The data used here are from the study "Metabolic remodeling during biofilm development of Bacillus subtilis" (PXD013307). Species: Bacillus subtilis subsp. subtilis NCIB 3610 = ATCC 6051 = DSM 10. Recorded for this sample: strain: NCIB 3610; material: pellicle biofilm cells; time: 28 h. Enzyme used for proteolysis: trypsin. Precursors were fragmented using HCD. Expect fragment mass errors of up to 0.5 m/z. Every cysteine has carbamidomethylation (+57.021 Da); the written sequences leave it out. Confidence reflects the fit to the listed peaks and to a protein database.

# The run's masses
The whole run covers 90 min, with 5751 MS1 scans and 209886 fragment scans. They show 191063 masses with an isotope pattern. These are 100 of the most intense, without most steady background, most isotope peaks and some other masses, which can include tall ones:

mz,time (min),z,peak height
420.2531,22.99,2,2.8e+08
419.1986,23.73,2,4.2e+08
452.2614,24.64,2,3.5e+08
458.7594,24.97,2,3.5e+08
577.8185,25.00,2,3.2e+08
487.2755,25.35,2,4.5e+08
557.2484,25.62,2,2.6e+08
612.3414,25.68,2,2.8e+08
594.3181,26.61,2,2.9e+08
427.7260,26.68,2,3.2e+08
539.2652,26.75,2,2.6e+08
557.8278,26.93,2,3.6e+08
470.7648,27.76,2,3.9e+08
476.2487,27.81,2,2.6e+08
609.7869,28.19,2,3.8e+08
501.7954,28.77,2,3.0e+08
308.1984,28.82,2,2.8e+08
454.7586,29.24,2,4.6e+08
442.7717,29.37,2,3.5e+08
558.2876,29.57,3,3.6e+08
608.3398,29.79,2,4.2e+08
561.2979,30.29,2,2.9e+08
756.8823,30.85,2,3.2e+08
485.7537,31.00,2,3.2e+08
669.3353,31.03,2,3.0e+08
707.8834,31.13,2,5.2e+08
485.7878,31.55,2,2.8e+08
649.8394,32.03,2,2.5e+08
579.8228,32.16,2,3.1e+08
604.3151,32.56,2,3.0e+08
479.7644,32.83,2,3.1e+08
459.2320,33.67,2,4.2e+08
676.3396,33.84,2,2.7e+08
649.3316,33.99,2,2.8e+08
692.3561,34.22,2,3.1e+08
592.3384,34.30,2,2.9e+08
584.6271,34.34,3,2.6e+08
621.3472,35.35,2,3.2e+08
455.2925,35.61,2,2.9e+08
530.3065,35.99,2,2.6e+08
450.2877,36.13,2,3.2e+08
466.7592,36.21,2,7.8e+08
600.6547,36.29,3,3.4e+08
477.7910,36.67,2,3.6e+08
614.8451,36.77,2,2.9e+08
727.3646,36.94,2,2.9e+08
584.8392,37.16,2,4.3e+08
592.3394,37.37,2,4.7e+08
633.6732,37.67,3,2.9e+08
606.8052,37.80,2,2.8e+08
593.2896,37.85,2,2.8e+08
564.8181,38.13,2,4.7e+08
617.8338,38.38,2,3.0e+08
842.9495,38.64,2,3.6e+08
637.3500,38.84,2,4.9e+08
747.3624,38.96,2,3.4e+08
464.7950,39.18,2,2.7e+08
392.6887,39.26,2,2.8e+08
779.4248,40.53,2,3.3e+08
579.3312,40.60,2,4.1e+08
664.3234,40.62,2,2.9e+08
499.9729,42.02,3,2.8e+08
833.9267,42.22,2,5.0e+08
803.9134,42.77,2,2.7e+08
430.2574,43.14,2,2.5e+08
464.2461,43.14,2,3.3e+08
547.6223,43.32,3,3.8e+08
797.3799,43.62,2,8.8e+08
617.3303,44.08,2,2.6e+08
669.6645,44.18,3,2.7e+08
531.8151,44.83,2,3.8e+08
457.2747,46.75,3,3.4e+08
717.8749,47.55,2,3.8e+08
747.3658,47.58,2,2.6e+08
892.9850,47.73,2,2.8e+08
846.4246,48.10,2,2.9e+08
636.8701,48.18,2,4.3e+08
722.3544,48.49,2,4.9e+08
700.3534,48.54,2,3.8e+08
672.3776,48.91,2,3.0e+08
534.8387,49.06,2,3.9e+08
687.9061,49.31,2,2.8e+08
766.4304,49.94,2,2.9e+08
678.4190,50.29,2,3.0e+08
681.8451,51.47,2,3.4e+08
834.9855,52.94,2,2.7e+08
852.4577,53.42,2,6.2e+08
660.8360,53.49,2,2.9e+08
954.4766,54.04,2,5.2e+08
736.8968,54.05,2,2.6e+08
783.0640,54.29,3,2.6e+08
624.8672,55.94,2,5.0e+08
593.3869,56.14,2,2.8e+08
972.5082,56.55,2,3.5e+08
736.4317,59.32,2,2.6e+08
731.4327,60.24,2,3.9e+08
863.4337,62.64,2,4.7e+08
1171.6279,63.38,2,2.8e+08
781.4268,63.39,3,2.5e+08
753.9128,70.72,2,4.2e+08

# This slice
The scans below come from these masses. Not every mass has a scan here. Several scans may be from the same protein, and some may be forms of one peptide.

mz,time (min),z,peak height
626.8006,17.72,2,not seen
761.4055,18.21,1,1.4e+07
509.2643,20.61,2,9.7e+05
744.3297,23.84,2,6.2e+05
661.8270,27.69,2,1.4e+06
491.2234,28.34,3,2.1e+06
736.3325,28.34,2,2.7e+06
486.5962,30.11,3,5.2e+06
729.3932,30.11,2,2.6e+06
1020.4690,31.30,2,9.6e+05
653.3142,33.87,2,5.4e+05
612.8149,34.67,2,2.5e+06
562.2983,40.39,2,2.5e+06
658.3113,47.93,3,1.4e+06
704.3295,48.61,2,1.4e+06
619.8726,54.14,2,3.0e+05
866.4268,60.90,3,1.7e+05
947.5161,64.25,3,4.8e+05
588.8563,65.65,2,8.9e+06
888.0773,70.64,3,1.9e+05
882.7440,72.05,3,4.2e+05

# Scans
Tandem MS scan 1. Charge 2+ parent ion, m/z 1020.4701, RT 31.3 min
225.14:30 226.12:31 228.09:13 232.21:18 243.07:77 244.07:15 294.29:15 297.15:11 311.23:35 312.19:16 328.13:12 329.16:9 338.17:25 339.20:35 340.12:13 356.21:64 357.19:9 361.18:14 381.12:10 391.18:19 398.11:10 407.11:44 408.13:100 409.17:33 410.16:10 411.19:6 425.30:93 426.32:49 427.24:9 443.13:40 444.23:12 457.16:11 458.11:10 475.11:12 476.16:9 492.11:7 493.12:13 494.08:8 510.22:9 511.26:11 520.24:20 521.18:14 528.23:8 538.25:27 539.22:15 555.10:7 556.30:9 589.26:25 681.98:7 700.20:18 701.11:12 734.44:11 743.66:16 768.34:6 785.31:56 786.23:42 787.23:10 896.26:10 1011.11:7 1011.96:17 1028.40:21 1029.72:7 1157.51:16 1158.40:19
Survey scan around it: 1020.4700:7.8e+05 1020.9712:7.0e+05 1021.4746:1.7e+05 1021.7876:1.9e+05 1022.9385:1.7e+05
Proposed peptides:
- QNLSIPDDENEPVNNEGR (prob. 99%)
Source protein: Uncharacterized protein (zpcQ, S5DTN8)
Peak labels:
ion	m/z
y2	232.21
y3	361.18
y4	475.11
y5	589.26
y7	785.31
y9	1028.40
y10	1157.51
b2	243.07
b3	356.21
b4	443.13
b5	556.30
y4-H2O	457.16
b2-H2O	225.14
b2-NH3	226.12
b3-H2O	338.17
b3-NH3	339.20
b5-H2O	538.25
a3	328.13
a5	528.23
b3 isotope	357.19
b4 isotope	444.23

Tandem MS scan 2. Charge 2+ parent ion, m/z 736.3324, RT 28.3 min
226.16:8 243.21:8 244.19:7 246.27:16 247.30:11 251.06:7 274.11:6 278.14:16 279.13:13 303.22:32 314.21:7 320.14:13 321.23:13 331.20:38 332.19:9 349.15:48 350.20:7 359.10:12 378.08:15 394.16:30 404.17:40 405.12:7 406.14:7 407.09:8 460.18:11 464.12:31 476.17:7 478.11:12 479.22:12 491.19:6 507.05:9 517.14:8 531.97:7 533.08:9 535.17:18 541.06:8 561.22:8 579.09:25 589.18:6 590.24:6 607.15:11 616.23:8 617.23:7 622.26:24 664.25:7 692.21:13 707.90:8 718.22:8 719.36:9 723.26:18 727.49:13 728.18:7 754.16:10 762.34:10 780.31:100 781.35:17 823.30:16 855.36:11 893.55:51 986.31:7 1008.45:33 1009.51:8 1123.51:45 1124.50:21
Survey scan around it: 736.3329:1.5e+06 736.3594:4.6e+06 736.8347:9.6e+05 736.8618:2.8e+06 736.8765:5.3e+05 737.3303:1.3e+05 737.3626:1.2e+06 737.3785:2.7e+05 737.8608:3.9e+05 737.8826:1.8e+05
Proposed peptides:
- KNENMTFEEAMK (prob. 99%)
Source protein: Exodeoxyribonuclease 7 small subunit (xseB, P54522)
Peak labels:
ion	m/z
y2	278.14
y3	349.15
y4	478.11
y5	607.15
y6	754.16
y7	855.36
y8	986.31
b2	243.21
b6	718.22
b9	1123.51
y3-H2O	331.20
y4-H2O	460.18
b2-NH3	226.16
prec-H2O++	727.49
y3 isotope	350.20
b9 isotope	1124.50

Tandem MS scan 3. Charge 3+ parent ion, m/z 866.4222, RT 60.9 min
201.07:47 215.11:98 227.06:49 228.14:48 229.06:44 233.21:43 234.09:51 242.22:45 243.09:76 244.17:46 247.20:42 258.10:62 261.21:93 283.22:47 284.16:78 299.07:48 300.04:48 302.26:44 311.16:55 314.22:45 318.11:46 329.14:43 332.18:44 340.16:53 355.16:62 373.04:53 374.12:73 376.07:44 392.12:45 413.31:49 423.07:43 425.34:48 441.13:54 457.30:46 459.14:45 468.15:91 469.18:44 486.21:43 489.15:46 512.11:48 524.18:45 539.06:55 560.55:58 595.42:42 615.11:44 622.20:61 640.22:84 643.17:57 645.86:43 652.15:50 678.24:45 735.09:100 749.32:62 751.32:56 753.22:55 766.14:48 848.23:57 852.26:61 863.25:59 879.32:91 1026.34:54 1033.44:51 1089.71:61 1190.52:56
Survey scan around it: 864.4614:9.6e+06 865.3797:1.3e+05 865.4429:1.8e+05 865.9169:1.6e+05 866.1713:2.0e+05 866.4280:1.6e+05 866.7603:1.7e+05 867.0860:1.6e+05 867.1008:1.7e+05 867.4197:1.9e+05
Proposed peptides:
- LEEGDVPLEQAINYFQEGM[+15.9949]ALSK (prob. 90%)
Source protein: Exodeoxyribonuclease 7 small subunit (xseB, P54522)
Peak labels:
ion	m/z
y2	234.09
y6	622.20
y7	751.32
y8	879.32
y9	1026.34
y11++	652.15
b2	243.09
b6	643.17

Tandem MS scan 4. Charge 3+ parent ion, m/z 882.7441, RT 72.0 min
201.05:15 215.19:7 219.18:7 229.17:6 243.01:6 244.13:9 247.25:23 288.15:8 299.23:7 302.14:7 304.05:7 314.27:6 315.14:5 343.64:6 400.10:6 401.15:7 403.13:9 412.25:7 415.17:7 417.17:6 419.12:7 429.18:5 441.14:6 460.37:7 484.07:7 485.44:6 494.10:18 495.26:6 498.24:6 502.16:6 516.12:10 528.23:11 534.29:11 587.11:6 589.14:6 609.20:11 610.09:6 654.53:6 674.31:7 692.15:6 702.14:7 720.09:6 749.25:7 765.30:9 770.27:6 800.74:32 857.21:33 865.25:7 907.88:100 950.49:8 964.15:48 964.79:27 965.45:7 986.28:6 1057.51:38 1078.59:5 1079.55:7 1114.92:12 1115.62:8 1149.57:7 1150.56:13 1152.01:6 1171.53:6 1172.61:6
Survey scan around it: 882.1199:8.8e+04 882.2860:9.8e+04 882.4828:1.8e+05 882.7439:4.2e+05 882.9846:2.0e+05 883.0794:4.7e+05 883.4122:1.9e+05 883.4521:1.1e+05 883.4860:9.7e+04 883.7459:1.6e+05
Proposed peptides:
- MDGDDWLTIANIISDVYDDYRR (prob. 99%)
Source protein: Uncharacterized protein (zpcQ, S5DTN8)
Peak labels:
ion	m/z
y4	609.20
y12++	765.30
y14++	857.21
y15++	907.88
y16++	964.15
y17++	1057.51
y18++	1114.92
b2	247.25
b3	304.05
b4	419.12
b6	720.09
y9-NH3	1171.53
b2-H2O	229.17
b4-H2O	401.15
b5-H2O	516.12
b6-H2O	702.14
a2	219.18
y3 or y7++	494.10
b5 or y13+++	534.29
y13++ or y20+++	800.74
y4 isotope	610.09
y9-NH3 isotope	1172.61

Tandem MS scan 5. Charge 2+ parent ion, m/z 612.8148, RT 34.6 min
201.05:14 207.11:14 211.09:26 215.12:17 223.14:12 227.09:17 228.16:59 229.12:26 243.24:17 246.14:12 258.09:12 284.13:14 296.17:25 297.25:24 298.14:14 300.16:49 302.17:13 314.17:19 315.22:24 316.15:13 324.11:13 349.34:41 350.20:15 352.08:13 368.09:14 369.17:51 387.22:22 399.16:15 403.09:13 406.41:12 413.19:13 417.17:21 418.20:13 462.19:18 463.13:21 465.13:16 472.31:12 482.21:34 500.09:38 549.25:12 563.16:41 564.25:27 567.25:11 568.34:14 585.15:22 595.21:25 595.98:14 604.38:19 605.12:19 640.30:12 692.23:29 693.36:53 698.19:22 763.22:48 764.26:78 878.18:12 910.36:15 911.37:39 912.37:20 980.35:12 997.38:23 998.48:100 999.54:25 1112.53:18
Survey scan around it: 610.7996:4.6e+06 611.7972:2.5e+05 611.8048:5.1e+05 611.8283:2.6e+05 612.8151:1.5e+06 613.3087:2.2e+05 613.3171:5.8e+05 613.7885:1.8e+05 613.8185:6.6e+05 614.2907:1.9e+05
Proposed peptides:
- LNSFAETLSSR (prob. 99%)
Source protein: Uncharacterized protein (zpcQ, S5DTN8)
Peak labels:
ion	m/z
y3	349.34
y5	563.16
y6	692.23
y8	910.36
y9	997.38
b2	228.16
b3	315.22
y9-NH3	980.35
b2-NH3	211.09
y4 or b4	462.19
y7 or b7	763.22

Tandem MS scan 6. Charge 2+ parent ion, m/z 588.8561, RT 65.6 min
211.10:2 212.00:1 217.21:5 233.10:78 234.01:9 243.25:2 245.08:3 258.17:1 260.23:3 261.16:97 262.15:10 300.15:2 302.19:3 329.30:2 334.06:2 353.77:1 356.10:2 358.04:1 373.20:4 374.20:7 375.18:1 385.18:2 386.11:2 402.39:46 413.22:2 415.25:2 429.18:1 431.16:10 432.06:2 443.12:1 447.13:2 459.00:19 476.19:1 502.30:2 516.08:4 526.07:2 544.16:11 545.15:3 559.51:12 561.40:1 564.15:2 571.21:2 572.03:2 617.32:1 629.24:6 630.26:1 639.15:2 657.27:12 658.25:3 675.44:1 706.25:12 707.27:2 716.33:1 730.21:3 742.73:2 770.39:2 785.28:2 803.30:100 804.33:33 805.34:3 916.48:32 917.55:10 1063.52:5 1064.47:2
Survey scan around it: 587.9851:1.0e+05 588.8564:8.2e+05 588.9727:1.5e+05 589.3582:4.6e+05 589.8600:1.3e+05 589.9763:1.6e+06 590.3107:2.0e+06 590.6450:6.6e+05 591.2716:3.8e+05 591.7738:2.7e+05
Proposed peptides:
- LFLPFGELLK (prob. 99%)
Source protein: Uncharacterized protein (zpcQ, S5DTN8)
Peak labels:
ion	m/z
y2	260.23
y3	373.20
y5	559.51
y6	706.25
y7	803.30
y7++	402.39
y8	916.48
y8++	459.00
y9	1063.52
b2	261.16
b3	374.20
y7-H2O	785.28
b6-H2O	657.27
a2	233.10
b3 isotope	375.18
b6-H2O isotope	658.25
y6 isotope	707.27
y9 isotope	1064.47

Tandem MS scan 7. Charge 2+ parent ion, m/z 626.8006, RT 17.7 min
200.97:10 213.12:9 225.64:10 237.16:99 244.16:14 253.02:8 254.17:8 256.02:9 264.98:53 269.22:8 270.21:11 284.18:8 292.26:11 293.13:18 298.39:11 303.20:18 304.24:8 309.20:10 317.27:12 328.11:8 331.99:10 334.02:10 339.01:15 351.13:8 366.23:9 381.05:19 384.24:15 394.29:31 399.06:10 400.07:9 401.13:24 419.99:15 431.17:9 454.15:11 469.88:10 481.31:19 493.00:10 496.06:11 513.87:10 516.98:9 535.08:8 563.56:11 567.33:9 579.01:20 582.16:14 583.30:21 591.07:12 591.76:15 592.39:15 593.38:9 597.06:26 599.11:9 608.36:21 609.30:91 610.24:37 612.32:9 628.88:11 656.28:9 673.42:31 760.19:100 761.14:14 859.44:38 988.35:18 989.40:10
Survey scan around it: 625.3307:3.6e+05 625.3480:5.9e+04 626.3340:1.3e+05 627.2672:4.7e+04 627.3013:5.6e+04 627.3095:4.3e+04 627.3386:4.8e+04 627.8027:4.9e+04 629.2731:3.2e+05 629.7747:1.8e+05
Proposed peptides:
- TYEVSGGQQQR (prob. 99%)
Source protein: Uncharacterized ABC transporter ATP-binding protein YvcR (yvcR, O06980)
Peak labels:
ion	m/z
y2	303.20
y3	431.17
y6	673.42
y7	760.19
y8	859.44
y9	988.35
b2	264.98
b3	394.29
a2	237.16
a3	366.23
y7 isotope	761.14
y9 isotope	989.40

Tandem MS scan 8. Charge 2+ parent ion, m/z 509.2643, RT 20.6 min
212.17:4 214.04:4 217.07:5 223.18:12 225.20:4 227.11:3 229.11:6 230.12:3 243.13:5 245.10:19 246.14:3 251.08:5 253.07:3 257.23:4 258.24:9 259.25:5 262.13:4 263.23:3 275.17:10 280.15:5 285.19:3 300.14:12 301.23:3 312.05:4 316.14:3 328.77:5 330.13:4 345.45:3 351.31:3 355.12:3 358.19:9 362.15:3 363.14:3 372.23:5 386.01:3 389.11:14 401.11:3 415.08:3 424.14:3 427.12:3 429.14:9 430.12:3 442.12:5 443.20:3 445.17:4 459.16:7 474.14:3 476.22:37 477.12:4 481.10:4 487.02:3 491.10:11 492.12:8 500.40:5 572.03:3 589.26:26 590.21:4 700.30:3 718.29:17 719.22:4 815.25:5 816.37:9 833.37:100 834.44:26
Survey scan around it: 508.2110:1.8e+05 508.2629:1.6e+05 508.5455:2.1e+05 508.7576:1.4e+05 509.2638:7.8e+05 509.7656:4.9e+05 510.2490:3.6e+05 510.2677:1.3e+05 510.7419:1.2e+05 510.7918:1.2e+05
Proposed peptides:
- AIDEISNQK (prob. 99%)
Source protein: Uncharacterized protein (zpcQ, S5DTN8)
Peak labels:
ion	m/z
y2	275.17
y3	389.11
y4	476.22
y5	589.26
y6	718.29
y7	833.37
b3	300.14
b4	429.14
y4-NH3	459.16
y6-H2O	700.30
y7-NH3	816.37
b4 isotope	430.12
y4 isotope	477.12
y5 isotope	590.21
y6 isotope	719.22
y7 isotope	834.44

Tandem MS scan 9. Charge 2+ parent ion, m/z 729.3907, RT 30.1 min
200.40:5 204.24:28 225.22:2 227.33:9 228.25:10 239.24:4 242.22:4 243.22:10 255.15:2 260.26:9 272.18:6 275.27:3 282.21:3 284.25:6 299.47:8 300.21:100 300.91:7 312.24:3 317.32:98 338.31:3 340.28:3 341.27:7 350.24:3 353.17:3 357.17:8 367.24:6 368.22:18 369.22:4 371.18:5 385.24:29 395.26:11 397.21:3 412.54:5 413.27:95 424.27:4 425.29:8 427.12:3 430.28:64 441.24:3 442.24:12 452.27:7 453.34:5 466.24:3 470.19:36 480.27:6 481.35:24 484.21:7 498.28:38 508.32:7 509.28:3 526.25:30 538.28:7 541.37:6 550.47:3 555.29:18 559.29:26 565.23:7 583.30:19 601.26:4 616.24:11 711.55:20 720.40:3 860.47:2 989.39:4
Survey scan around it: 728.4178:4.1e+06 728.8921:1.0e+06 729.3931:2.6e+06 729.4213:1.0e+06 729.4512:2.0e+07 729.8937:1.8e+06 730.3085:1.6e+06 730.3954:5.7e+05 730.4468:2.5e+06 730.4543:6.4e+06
Proposed peptides:
- NIIQHEVDSFKK (prob. 90%)
Source protein: Uncharacterized protein (zpcQ, S5DTN8)
Peak labels:
ion	m/z
y2	275.27
y8	989.39
y9++	559.29
y10++	616.24
b2	228.25
b3	341.27
b6++	368.22
b4-NH3	452.27
a4	441.24

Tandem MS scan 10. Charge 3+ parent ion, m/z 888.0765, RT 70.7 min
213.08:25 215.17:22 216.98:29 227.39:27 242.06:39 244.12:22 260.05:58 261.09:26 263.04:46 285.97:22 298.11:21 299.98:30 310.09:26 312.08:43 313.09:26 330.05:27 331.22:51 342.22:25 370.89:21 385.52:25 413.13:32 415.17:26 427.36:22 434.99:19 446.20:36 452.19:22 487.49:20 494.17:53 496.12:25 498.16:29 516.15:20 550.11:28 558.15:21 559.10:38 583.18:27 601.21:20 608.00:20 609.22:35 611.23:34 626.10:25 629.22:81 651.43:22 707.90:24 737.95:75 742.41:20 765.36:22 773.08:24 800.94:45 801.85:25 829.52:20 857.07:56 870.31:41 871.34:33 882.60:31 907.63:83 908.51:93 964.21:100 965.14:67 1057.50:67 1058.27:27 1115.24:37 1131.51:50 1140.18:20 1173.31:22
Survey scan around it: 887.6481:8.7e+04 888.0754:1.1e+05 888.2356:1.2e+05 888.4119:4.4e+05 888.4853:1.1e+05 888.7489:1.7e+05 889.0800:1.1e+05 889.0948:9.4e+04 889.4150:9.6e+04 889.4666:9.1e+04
Compared with scan 4, this peptide measures about 16.00 Da heavier. The peaks in common include that scan's y4, y12++, y14++, y15++, y16++ and y17++. Shifted by that mass: scan 4's b2 to 263.04, b4 to 434.99.
Proposed peptides:
- M[+15.9949]DGDDWLTIANIISDVYDDYRR (prob. 99%)
Source protein: Uncharacterized protein (zpcQ, S5DTN8)
Peak labels:
ion	m/z
y2	331.22
y3	494.17
y4	609.22
y10++	651.43
y11++	707.90
y12++	765.36
y14++	857.07
y15++	907.63
y16++	964.21
y17++	1057.50
b2	263.04
b4	434.99
b5	550.11
b13++	737.95

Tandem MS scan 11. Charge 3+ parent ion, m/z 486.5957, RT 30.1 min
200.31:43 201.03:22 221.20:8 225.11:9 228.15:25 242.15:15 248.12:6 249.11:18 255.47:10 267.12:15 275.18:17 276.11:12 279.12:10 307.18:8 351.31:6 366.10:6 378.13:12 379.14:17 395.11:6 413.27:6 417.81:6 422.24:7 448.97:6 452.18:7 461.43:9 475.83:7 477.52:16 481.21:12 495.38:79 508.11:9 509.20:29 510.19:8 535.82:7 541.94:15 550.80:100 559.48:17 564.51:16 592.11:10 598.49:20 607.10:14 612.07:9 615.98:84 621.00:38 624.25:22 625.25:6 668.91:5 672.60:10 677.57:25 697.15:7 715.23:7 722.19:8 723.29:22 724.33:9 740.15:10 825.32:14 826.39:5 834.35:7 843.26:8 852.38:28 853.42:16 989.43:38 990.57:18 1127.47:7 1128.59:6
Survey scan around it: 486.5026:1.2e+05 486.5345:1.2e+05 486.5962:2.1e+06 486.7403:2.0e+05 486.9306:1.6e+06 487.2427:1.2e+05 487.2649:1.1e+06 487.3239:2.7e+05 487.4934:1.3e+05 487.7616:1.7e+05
The same neutral mass as scan 9, in a different charge state and at about the same time. The peaks in common include that scan's b2, y2, y8, y9++ and y10++.
Proposed peptides:
- NIIQHEVDSFKK (prob. 99%)
Source protein: Uncharacterized protein (zpcQ, S5DTN8)
Peak labels:
ion	m/z
y2	275.18
y3	422.24
y4	509.20
y5	624.25
y6	723.29
y7	852.38
y8	989.43
y8++	495.38
y9++	559.48
y10++	615.98
y11++	672.60
b2	228.15
b7	834.35
b10++	592.11
b4-NH3	452.18
y4 isotope	510.19
y5 isotope	625.25
y6 isotope	724.33
y7 isotope	853.42
y8 isotope	990.57

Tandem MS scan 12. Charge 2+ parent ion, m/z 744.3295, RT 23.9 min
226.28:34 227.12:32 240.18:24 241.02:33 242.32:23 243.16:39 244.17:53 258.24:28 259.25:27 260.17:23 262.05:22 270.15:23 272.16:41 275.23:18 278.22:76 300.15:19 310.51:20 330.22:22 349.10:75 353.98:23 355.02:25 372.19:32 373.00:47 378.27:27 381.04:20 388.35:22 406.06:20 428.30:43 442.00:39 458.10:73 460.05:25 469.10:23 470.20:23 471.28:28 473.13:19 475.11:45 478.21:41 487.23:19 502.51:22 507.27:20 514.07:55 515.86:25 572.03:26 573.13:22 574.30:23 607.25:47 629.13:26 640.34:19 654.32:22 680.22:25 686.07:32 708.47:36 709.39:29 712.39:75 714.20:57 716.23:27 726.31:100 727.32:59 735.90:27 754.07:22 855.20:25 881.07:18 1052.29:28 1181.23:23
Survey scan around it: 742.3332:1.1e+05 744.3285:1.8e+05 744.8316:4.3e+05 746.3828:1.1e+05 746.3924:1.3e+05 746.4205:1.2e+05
Relative to scan 2, the neutral mass is about 15.99 Da heavier. Shared peaks include that scan's b2, y2, y3, y4 and y5.
Proposed peptides:
- KNENM[+15.9949]TFEEAMK (prob. 99%)
Source protein: Exodeoxyribonuclease 7 small subunit (xseB, P54522)
Peak labels:
ion	m/z
y2	278.22
y3	349.10
y4	478.21
y5	607.25
y7++	428.30
y11++	680.22
b2	243.16
b3	372.19
b4-NH3	469.10
b6-H2O	716.23

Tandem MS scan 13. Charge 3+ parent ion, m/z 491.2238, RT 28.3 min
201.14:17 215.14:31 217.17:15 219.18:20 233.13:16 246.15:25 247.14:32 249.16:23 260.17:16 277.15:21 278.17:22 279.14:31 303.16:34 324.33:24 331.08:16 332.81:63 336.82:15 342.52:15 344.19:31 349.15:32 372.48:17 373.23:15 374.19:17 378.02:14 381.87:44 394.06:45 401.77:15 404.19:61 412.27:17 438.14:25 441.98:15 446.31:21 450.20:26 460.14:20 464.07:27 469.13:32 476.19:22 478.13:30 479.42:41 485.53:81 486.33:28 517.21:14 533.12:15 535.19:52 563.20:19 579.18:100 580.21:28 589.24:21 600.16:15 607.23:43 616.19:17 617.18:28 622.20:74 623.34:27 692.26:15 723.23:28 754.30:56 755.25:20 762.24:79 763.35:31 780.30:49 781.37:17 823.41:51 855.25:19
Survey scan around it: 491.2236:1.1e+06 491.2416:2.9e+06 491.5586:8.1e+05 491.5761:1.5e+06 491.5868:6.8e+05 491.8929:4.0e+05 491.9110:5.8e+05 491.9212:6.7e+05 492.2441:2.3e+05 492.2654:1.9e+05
The same neutral mass as scan 2, at another charge and at about the same time. Shared peaks include scan 2's y2, y3, y4, y5 and y6.
Proposed peptides:
- KNENMTFEEAMK (prob. 99%)
Source protein: Exodeoxyribonuclease 7 small subunit (xseB, P54522)
Peak labels:
ion	m/z
y2	278.17
y3	349.15
y4	478.13
y5	607.23
y6	754.30
b5	617.18
y4-H2O	460.14
b4-NH3	469.13
b5-NH3	600.16
a2	215.14
a3	344.19
prec-H2O+++	485.53
y6 isotope	755.25

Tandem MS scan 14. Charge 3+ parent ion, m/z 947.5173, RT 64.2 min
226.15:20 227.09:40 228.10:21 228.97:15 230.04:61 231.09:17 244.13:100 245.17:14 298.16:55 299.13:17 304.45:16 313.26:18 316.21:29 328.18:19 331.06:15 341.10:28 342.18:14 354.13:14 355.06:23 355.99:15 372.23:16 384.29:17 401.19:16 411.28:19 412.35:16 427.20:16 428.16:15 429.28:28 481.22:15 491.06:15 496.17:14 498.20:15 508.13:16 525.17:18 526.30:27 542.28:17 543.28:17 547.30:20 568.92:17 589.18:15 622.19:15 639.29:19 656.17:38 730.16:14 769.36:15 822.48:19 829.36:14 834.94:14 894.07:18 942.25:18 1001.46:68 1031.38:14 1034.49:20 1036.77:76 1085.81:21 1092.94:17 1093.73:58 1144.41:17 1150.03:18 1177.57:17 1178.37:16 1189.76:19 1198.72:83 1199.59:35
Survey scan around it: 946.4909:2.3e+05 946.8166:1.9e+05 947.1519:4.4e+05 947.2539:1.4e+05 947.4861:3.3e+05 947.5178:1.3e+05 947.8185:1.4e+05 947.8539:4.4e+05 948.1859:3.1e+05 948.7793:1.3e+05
Proposed peptides:
- TTLLNLLATIDKPTQGEMMINGIQPK (prob. 99%)
Source protein: Uncharacterized ABC transporter ATP-binding protein YvcR (yvcR, O06980)
Peak labels:
ion	m/z
y2	244.13
y3	372.23
y5	542.28
y9	1031.38
y16++	894.07
y18++	1001.46
b3	316.21
b4	429.28
y2-H2O	226.15
y2-NH3	227.09
y3-H2O	354.13
b3-H2O	298.16
b4-H2O	411.28
b5-NH3	526.30
b8-H2O	822.48
b6-NH3 or y6-NH3	639.29
y6 or b6	656.17
y7 or b7	769.36
y19++ or b19++	1036.77
y20++ or b20++	1092.94
b21++ or y21++	1150.03

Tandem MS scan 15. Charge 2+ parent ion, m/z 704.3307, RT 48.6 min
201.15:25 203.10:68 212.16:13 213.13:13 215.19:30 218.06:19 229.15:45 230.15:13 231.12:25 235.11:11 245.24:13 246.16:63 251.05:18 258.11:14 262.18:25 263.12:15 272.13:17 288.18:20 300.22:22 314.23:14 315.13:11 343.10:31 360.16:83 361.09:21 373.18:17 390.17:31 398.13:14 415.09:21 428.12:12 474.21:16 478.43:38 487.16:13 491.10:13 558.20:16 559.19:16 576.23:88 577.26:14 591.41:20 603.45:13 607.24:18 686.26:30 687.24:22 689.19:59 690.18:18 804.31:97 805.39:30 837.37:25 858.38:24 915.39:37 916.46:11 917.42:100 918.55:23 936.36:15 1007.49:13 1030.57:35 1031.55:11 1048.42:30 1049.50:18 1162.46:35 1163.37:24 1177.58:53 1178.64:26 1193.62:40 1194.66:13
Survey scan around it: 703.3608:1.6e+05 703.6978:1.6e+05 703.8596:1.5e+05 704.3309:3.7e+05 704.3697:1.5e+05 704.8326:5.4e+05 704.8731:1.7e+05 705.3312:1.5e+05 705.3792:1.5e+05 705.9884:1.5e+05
Proposed peptides:
- MNNMLDIWQSR (prob. 99%)
Source protein: Protein EcsB (ecsB, P55340)
Peak labels:
ion	m/z
y2	262.18
y3	390.17
y4	576.23
y5	689.19
y6	804.31
y7	917.42
y8	1048.42
y9	1162.46
b2	246.16
b3	360.16
b4	491.10
y3-NH3	373.18
y4-H2O	558.20
y4-NH3	559.19
b3-NH3	343.10
a2	218.06
b3 isotope	361.09
y4 isotope	577.26
y5 isotope	690.18
y6 isotope	805.39
y7 isotope	918.55
y8 isotope	1049.50
y9 isotope	1163.37

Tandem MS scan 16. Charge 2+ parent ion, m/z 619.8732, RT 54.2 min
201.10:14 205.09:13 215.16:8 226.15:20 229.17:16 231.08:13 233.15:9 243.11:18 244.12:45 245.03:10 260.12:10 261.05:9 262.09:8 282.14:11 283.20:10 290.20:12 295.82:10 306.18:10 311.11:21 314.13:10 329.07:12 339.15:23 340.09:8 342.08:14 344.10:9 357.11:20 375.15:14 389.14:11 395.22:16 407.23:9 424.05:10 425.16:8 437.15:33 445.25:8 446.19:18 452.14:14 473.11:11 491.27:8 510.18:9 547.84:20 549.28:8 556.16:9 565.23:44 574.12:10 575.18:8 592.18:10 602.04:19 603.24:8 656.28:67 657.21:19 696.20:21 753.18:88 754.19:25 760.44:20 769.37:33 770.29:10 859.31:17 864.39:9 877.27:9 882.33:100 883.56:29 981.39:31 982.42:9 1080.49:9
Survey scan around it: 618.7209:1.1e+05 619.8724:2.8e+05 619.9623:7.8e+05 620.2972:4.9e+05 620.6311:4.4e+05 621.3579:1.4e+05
Proposed peptides:
- ENILLPLALDK (prob. 99%)
Source protein: Uncharacterized ABC transporter ATP-binding protein YvcR (yvcR, O06980)
Peak labels:
ion	m/z
y2	262.09
y3	375.15
y4	446.19
y6	656.28
y7	769.37
y8	882.33
b2	244.12
b3	357.11
b8	864.39
b3-H2O	339.15
b4-H2O	452.14
b5-H2O	565.23
a3	329.07
y6 isotope	657.21
y7 isotope	770.29

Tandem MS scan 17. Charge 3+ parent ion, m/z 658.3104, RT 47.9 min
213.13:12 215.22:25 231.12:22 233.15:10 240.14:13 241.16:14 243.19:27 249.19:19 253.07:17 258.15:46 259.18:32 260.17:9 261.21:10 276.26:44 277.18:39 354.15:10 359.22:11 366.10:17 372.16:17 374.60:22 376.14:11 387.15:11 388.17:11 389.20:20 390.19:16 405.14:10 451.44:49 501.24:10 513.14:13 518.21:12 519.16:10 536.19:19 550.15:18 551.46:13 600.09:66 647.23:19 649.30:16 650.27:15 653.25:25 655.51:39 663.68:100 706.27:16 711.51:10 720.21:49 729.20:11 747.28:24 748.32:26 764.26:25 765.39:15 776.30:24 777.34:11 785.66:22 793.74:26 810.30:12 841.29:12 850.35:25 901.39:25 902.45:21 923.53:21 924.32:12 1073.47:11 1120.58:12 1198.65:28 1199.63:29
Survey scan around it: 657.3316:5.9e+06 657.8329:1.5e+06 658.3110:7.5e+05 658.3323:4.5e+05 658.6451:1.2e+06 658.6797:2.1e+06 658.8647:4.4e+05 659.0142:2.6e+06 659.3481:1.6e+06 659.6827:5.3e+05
Proposed peptides:
- GDTNFINLSSM[+15.9949]INVEM[+15.9949]R (prob. 60%)
Source protein: YolD-like family protein (SC09_Contig17orf00381, A0A0D1L4D8), if the peptide is right
Peak labels:
ion	m/z
y3	451.44
y6++	389.20
y11++	663.68
y12++	720.21
y13++	793.74
y14++	850.35
y15++	901.39
b4	388.17
b12++	655.51
b5-NH3	518.21
y4 or y9++	550.15

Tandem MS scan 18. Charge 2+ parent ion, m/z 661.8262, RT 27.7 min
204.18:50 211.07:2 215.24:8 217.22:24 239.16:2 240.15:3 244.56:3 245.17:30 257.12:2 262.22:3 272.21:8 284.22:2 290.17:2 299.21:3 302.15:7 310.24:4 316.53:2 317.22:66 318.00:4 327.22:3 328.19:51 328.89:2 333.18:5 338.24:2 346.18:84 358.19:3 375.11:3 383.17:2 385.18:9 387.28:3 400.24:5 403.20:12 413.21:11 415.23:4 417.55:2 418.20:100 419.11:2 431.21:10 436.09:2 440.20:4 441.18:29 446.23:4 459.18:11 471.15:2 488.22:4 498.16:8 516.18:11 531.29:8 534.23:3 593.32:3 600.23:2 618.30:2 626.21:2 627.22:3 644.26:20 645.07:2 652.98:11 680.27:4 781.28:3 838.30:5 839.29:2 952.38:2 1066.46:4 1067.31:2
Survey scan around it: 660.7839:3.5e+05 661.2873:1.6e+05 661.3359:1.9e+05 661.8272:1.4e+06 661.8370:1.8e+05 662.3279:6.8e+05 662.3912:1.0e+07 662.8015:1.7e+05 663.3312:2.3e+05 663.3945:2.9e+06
Proposed peptides:
- QQNNGTSFLASR (prob. 90%)
Source protein: Uncharacterized protein (zpcQ, S5DTN8)
Peak labels:
ion	m/z
y2	262.22
y3	333.18
y4	446.23
y5	593.32
y6	680.27
y7	781.28
y8	838.30
y9	952.38
y10	1066.46
b2	257.12
y2-NH3	245.17
b2-H2O	239.16
b2-NH3	240.15
b6-NH3	626.21
prec-H2O++	652.98
y8 isotope	839.29
y10 isotope	1067.31

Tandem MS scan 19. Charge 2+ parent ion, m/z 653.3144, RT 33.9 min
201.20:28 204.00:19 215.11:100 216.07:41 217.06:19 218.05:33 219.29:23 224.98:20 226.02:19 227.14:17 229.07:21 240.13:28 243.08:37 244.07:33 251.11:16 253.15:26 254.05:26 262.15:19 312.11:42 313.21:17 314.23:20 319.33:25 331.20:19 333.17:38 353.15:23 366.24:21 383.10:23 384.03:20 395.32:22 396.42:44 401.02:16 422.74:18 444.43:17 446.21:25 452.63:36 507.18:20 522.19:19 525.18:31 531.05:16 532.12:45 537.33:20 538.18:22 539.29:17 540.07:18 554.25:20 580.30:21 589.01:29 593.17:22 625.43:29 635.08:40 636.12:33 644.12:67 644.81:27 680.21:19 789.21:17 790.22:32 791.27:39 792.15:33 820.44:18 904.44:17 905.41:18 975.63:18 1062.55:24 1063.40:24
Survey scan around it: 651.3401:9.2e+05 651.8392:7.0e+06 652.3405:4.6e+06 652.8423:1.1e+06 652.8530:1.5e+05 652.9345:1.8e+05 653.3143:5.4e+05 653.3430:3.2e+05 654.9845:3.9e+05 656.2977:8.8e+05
Relative to scan 18, the neutral mass is about 17.02 Da lighter. Shared peaks include that scan's y2, y3, y4, y5 and y6. Moved by the same mass: scan 18's b2 to 240.13.
Proposed peptides:
- [-17.0265]-QQNNGTSFLASR (prob. 99%)
Source protein: Uncharacterized protein (zpcQ, S5DTN8)
Peak labels:
ion	m/z
y2	262.15
y3	333.17
y4	446.21
y5	593.17
y6	680.21
b2	240.13
b5	525.18
y8-H2O	820.44
b5-H2O	507.18
prec-H2O++	644.12

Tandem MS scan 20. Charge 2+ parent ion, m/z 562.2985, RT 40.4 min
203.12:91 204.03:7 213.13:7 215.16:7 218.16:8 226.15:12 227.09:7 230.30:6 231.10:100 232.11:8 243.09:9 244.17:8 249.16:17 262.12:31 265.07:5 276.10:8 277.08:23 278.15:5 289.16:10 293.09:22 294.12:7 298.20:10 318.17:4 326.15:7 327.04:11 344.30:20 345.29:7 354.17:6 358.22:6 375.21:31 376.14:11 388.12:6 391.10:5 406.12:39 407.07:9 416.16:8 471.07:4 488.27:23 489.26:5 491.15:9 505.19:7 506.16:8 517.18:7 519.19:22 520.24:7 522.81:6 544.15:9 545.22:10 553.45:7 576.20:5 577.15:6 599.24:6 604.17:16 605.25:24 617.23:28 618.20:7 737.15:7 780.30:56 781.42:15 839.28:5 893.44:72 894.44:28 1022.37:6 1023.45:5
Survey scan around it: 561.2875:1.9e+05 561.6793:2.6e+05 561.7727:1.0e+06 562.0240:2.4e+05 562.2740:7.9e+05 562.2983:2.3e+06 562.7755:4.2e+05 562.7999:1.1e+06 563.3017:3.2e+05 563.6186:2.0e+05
Proposed peptides:
- TELYEIIDK (prob. 99%)
Source protein: Uncharacterized protein (zpcQ, S5DTN8)
Peak labels:
ion	m/z
y2	262.12
y3	375.21
y4	488.27
y5	617.23
y6	780.30
y7	893.44
b2	231.10
b3	344.30
y3-NH3	358.22
y5-H2O	599.24
b2-H2O	213.13
b3-H2O	326.15
a2	203.12
prec-H2O++	553.45
y3 isotope	376.14
y6 isotope	781.42
y7 isotope	894.44

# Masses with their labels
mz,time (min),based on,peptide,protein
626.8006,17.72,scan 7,TYEVSGGQQQR,yvcR
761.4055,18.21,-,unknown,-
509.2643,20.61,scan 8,AIDEISNQK,zpcQ
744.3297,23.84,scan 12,KNENM[+15.9949]TFEEAMK,xseB
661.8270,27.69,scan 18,QQNNGTSFLASR,zpcQ
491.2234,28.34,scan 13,KNENMTFEEAMK,xseB
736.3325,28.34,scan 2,KNENMTFEEAMK,xseB
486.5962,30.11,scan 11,NIIQHEVDSFKK,zpcQ
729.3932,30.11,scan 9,NIIQHEVDSFKK,zpcQ
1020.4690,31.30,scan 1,QNLSIPDDENEPVNNEGR,zpcQ
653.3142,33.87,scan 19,[-17.0265]-QQNNGTSFLASR,zpcQ
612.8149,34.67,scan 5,LNSFAETLSSR,zpcQ
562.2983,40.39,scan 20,TELYEIIDK,zpcQ
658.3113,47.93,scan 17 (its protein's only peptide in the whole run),GDTNFINLSSM[+15.9949]INVEM[+15.9949]R (uncertain),"YolD-like family protein (A0A0D1L4D8), if the peptide is right (rests on one peptide)"
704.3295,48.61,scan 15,MNNMLDIWQSR,ecsB
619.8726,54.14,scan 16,ENILLPLALDK,yvcR
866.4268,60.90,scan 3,LEEGDVPLEQAINYFQEGM[+15.9949]ALSK,xseB
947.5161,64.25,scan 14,TTLLNLLATIDKPTQGEMMINGIQPK,yvcR
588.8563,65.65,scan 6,LFLPFGELLK,zpcQ
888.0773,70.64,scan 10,M[+15.9949]DGDDWLTIANIISDVYDDYRR,zpcQ
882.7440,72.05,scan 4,MDGDDWLTIANIISDVYDDYRR,zpcQ

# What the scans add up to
- Scans 1, 4, 5, 6, 8, 9, 10, 11, 18, 19 and 20: 8 peptides of Uncharacterized protein (zpcQ, S5DTN8). These scans cover residues 76-97, 103-132, 147-155, 214-235 and 319-338 of its 350 residues.
- Scans 2, 3, 12 and 13: 2 peptides of Exodeoxyribonuclease 7 small subunit (xseB, P54522). These scans cover residues 6-17 and 26-48 of its 84 residues.
- Scans 7, 14 and 16: 3 peptides of Uncharacterized ABC transporter ATP-binding protein YvcR (yvcR, O06980). These scans cover residues 49-74, 106-116 and 143-153 of its 259 residues.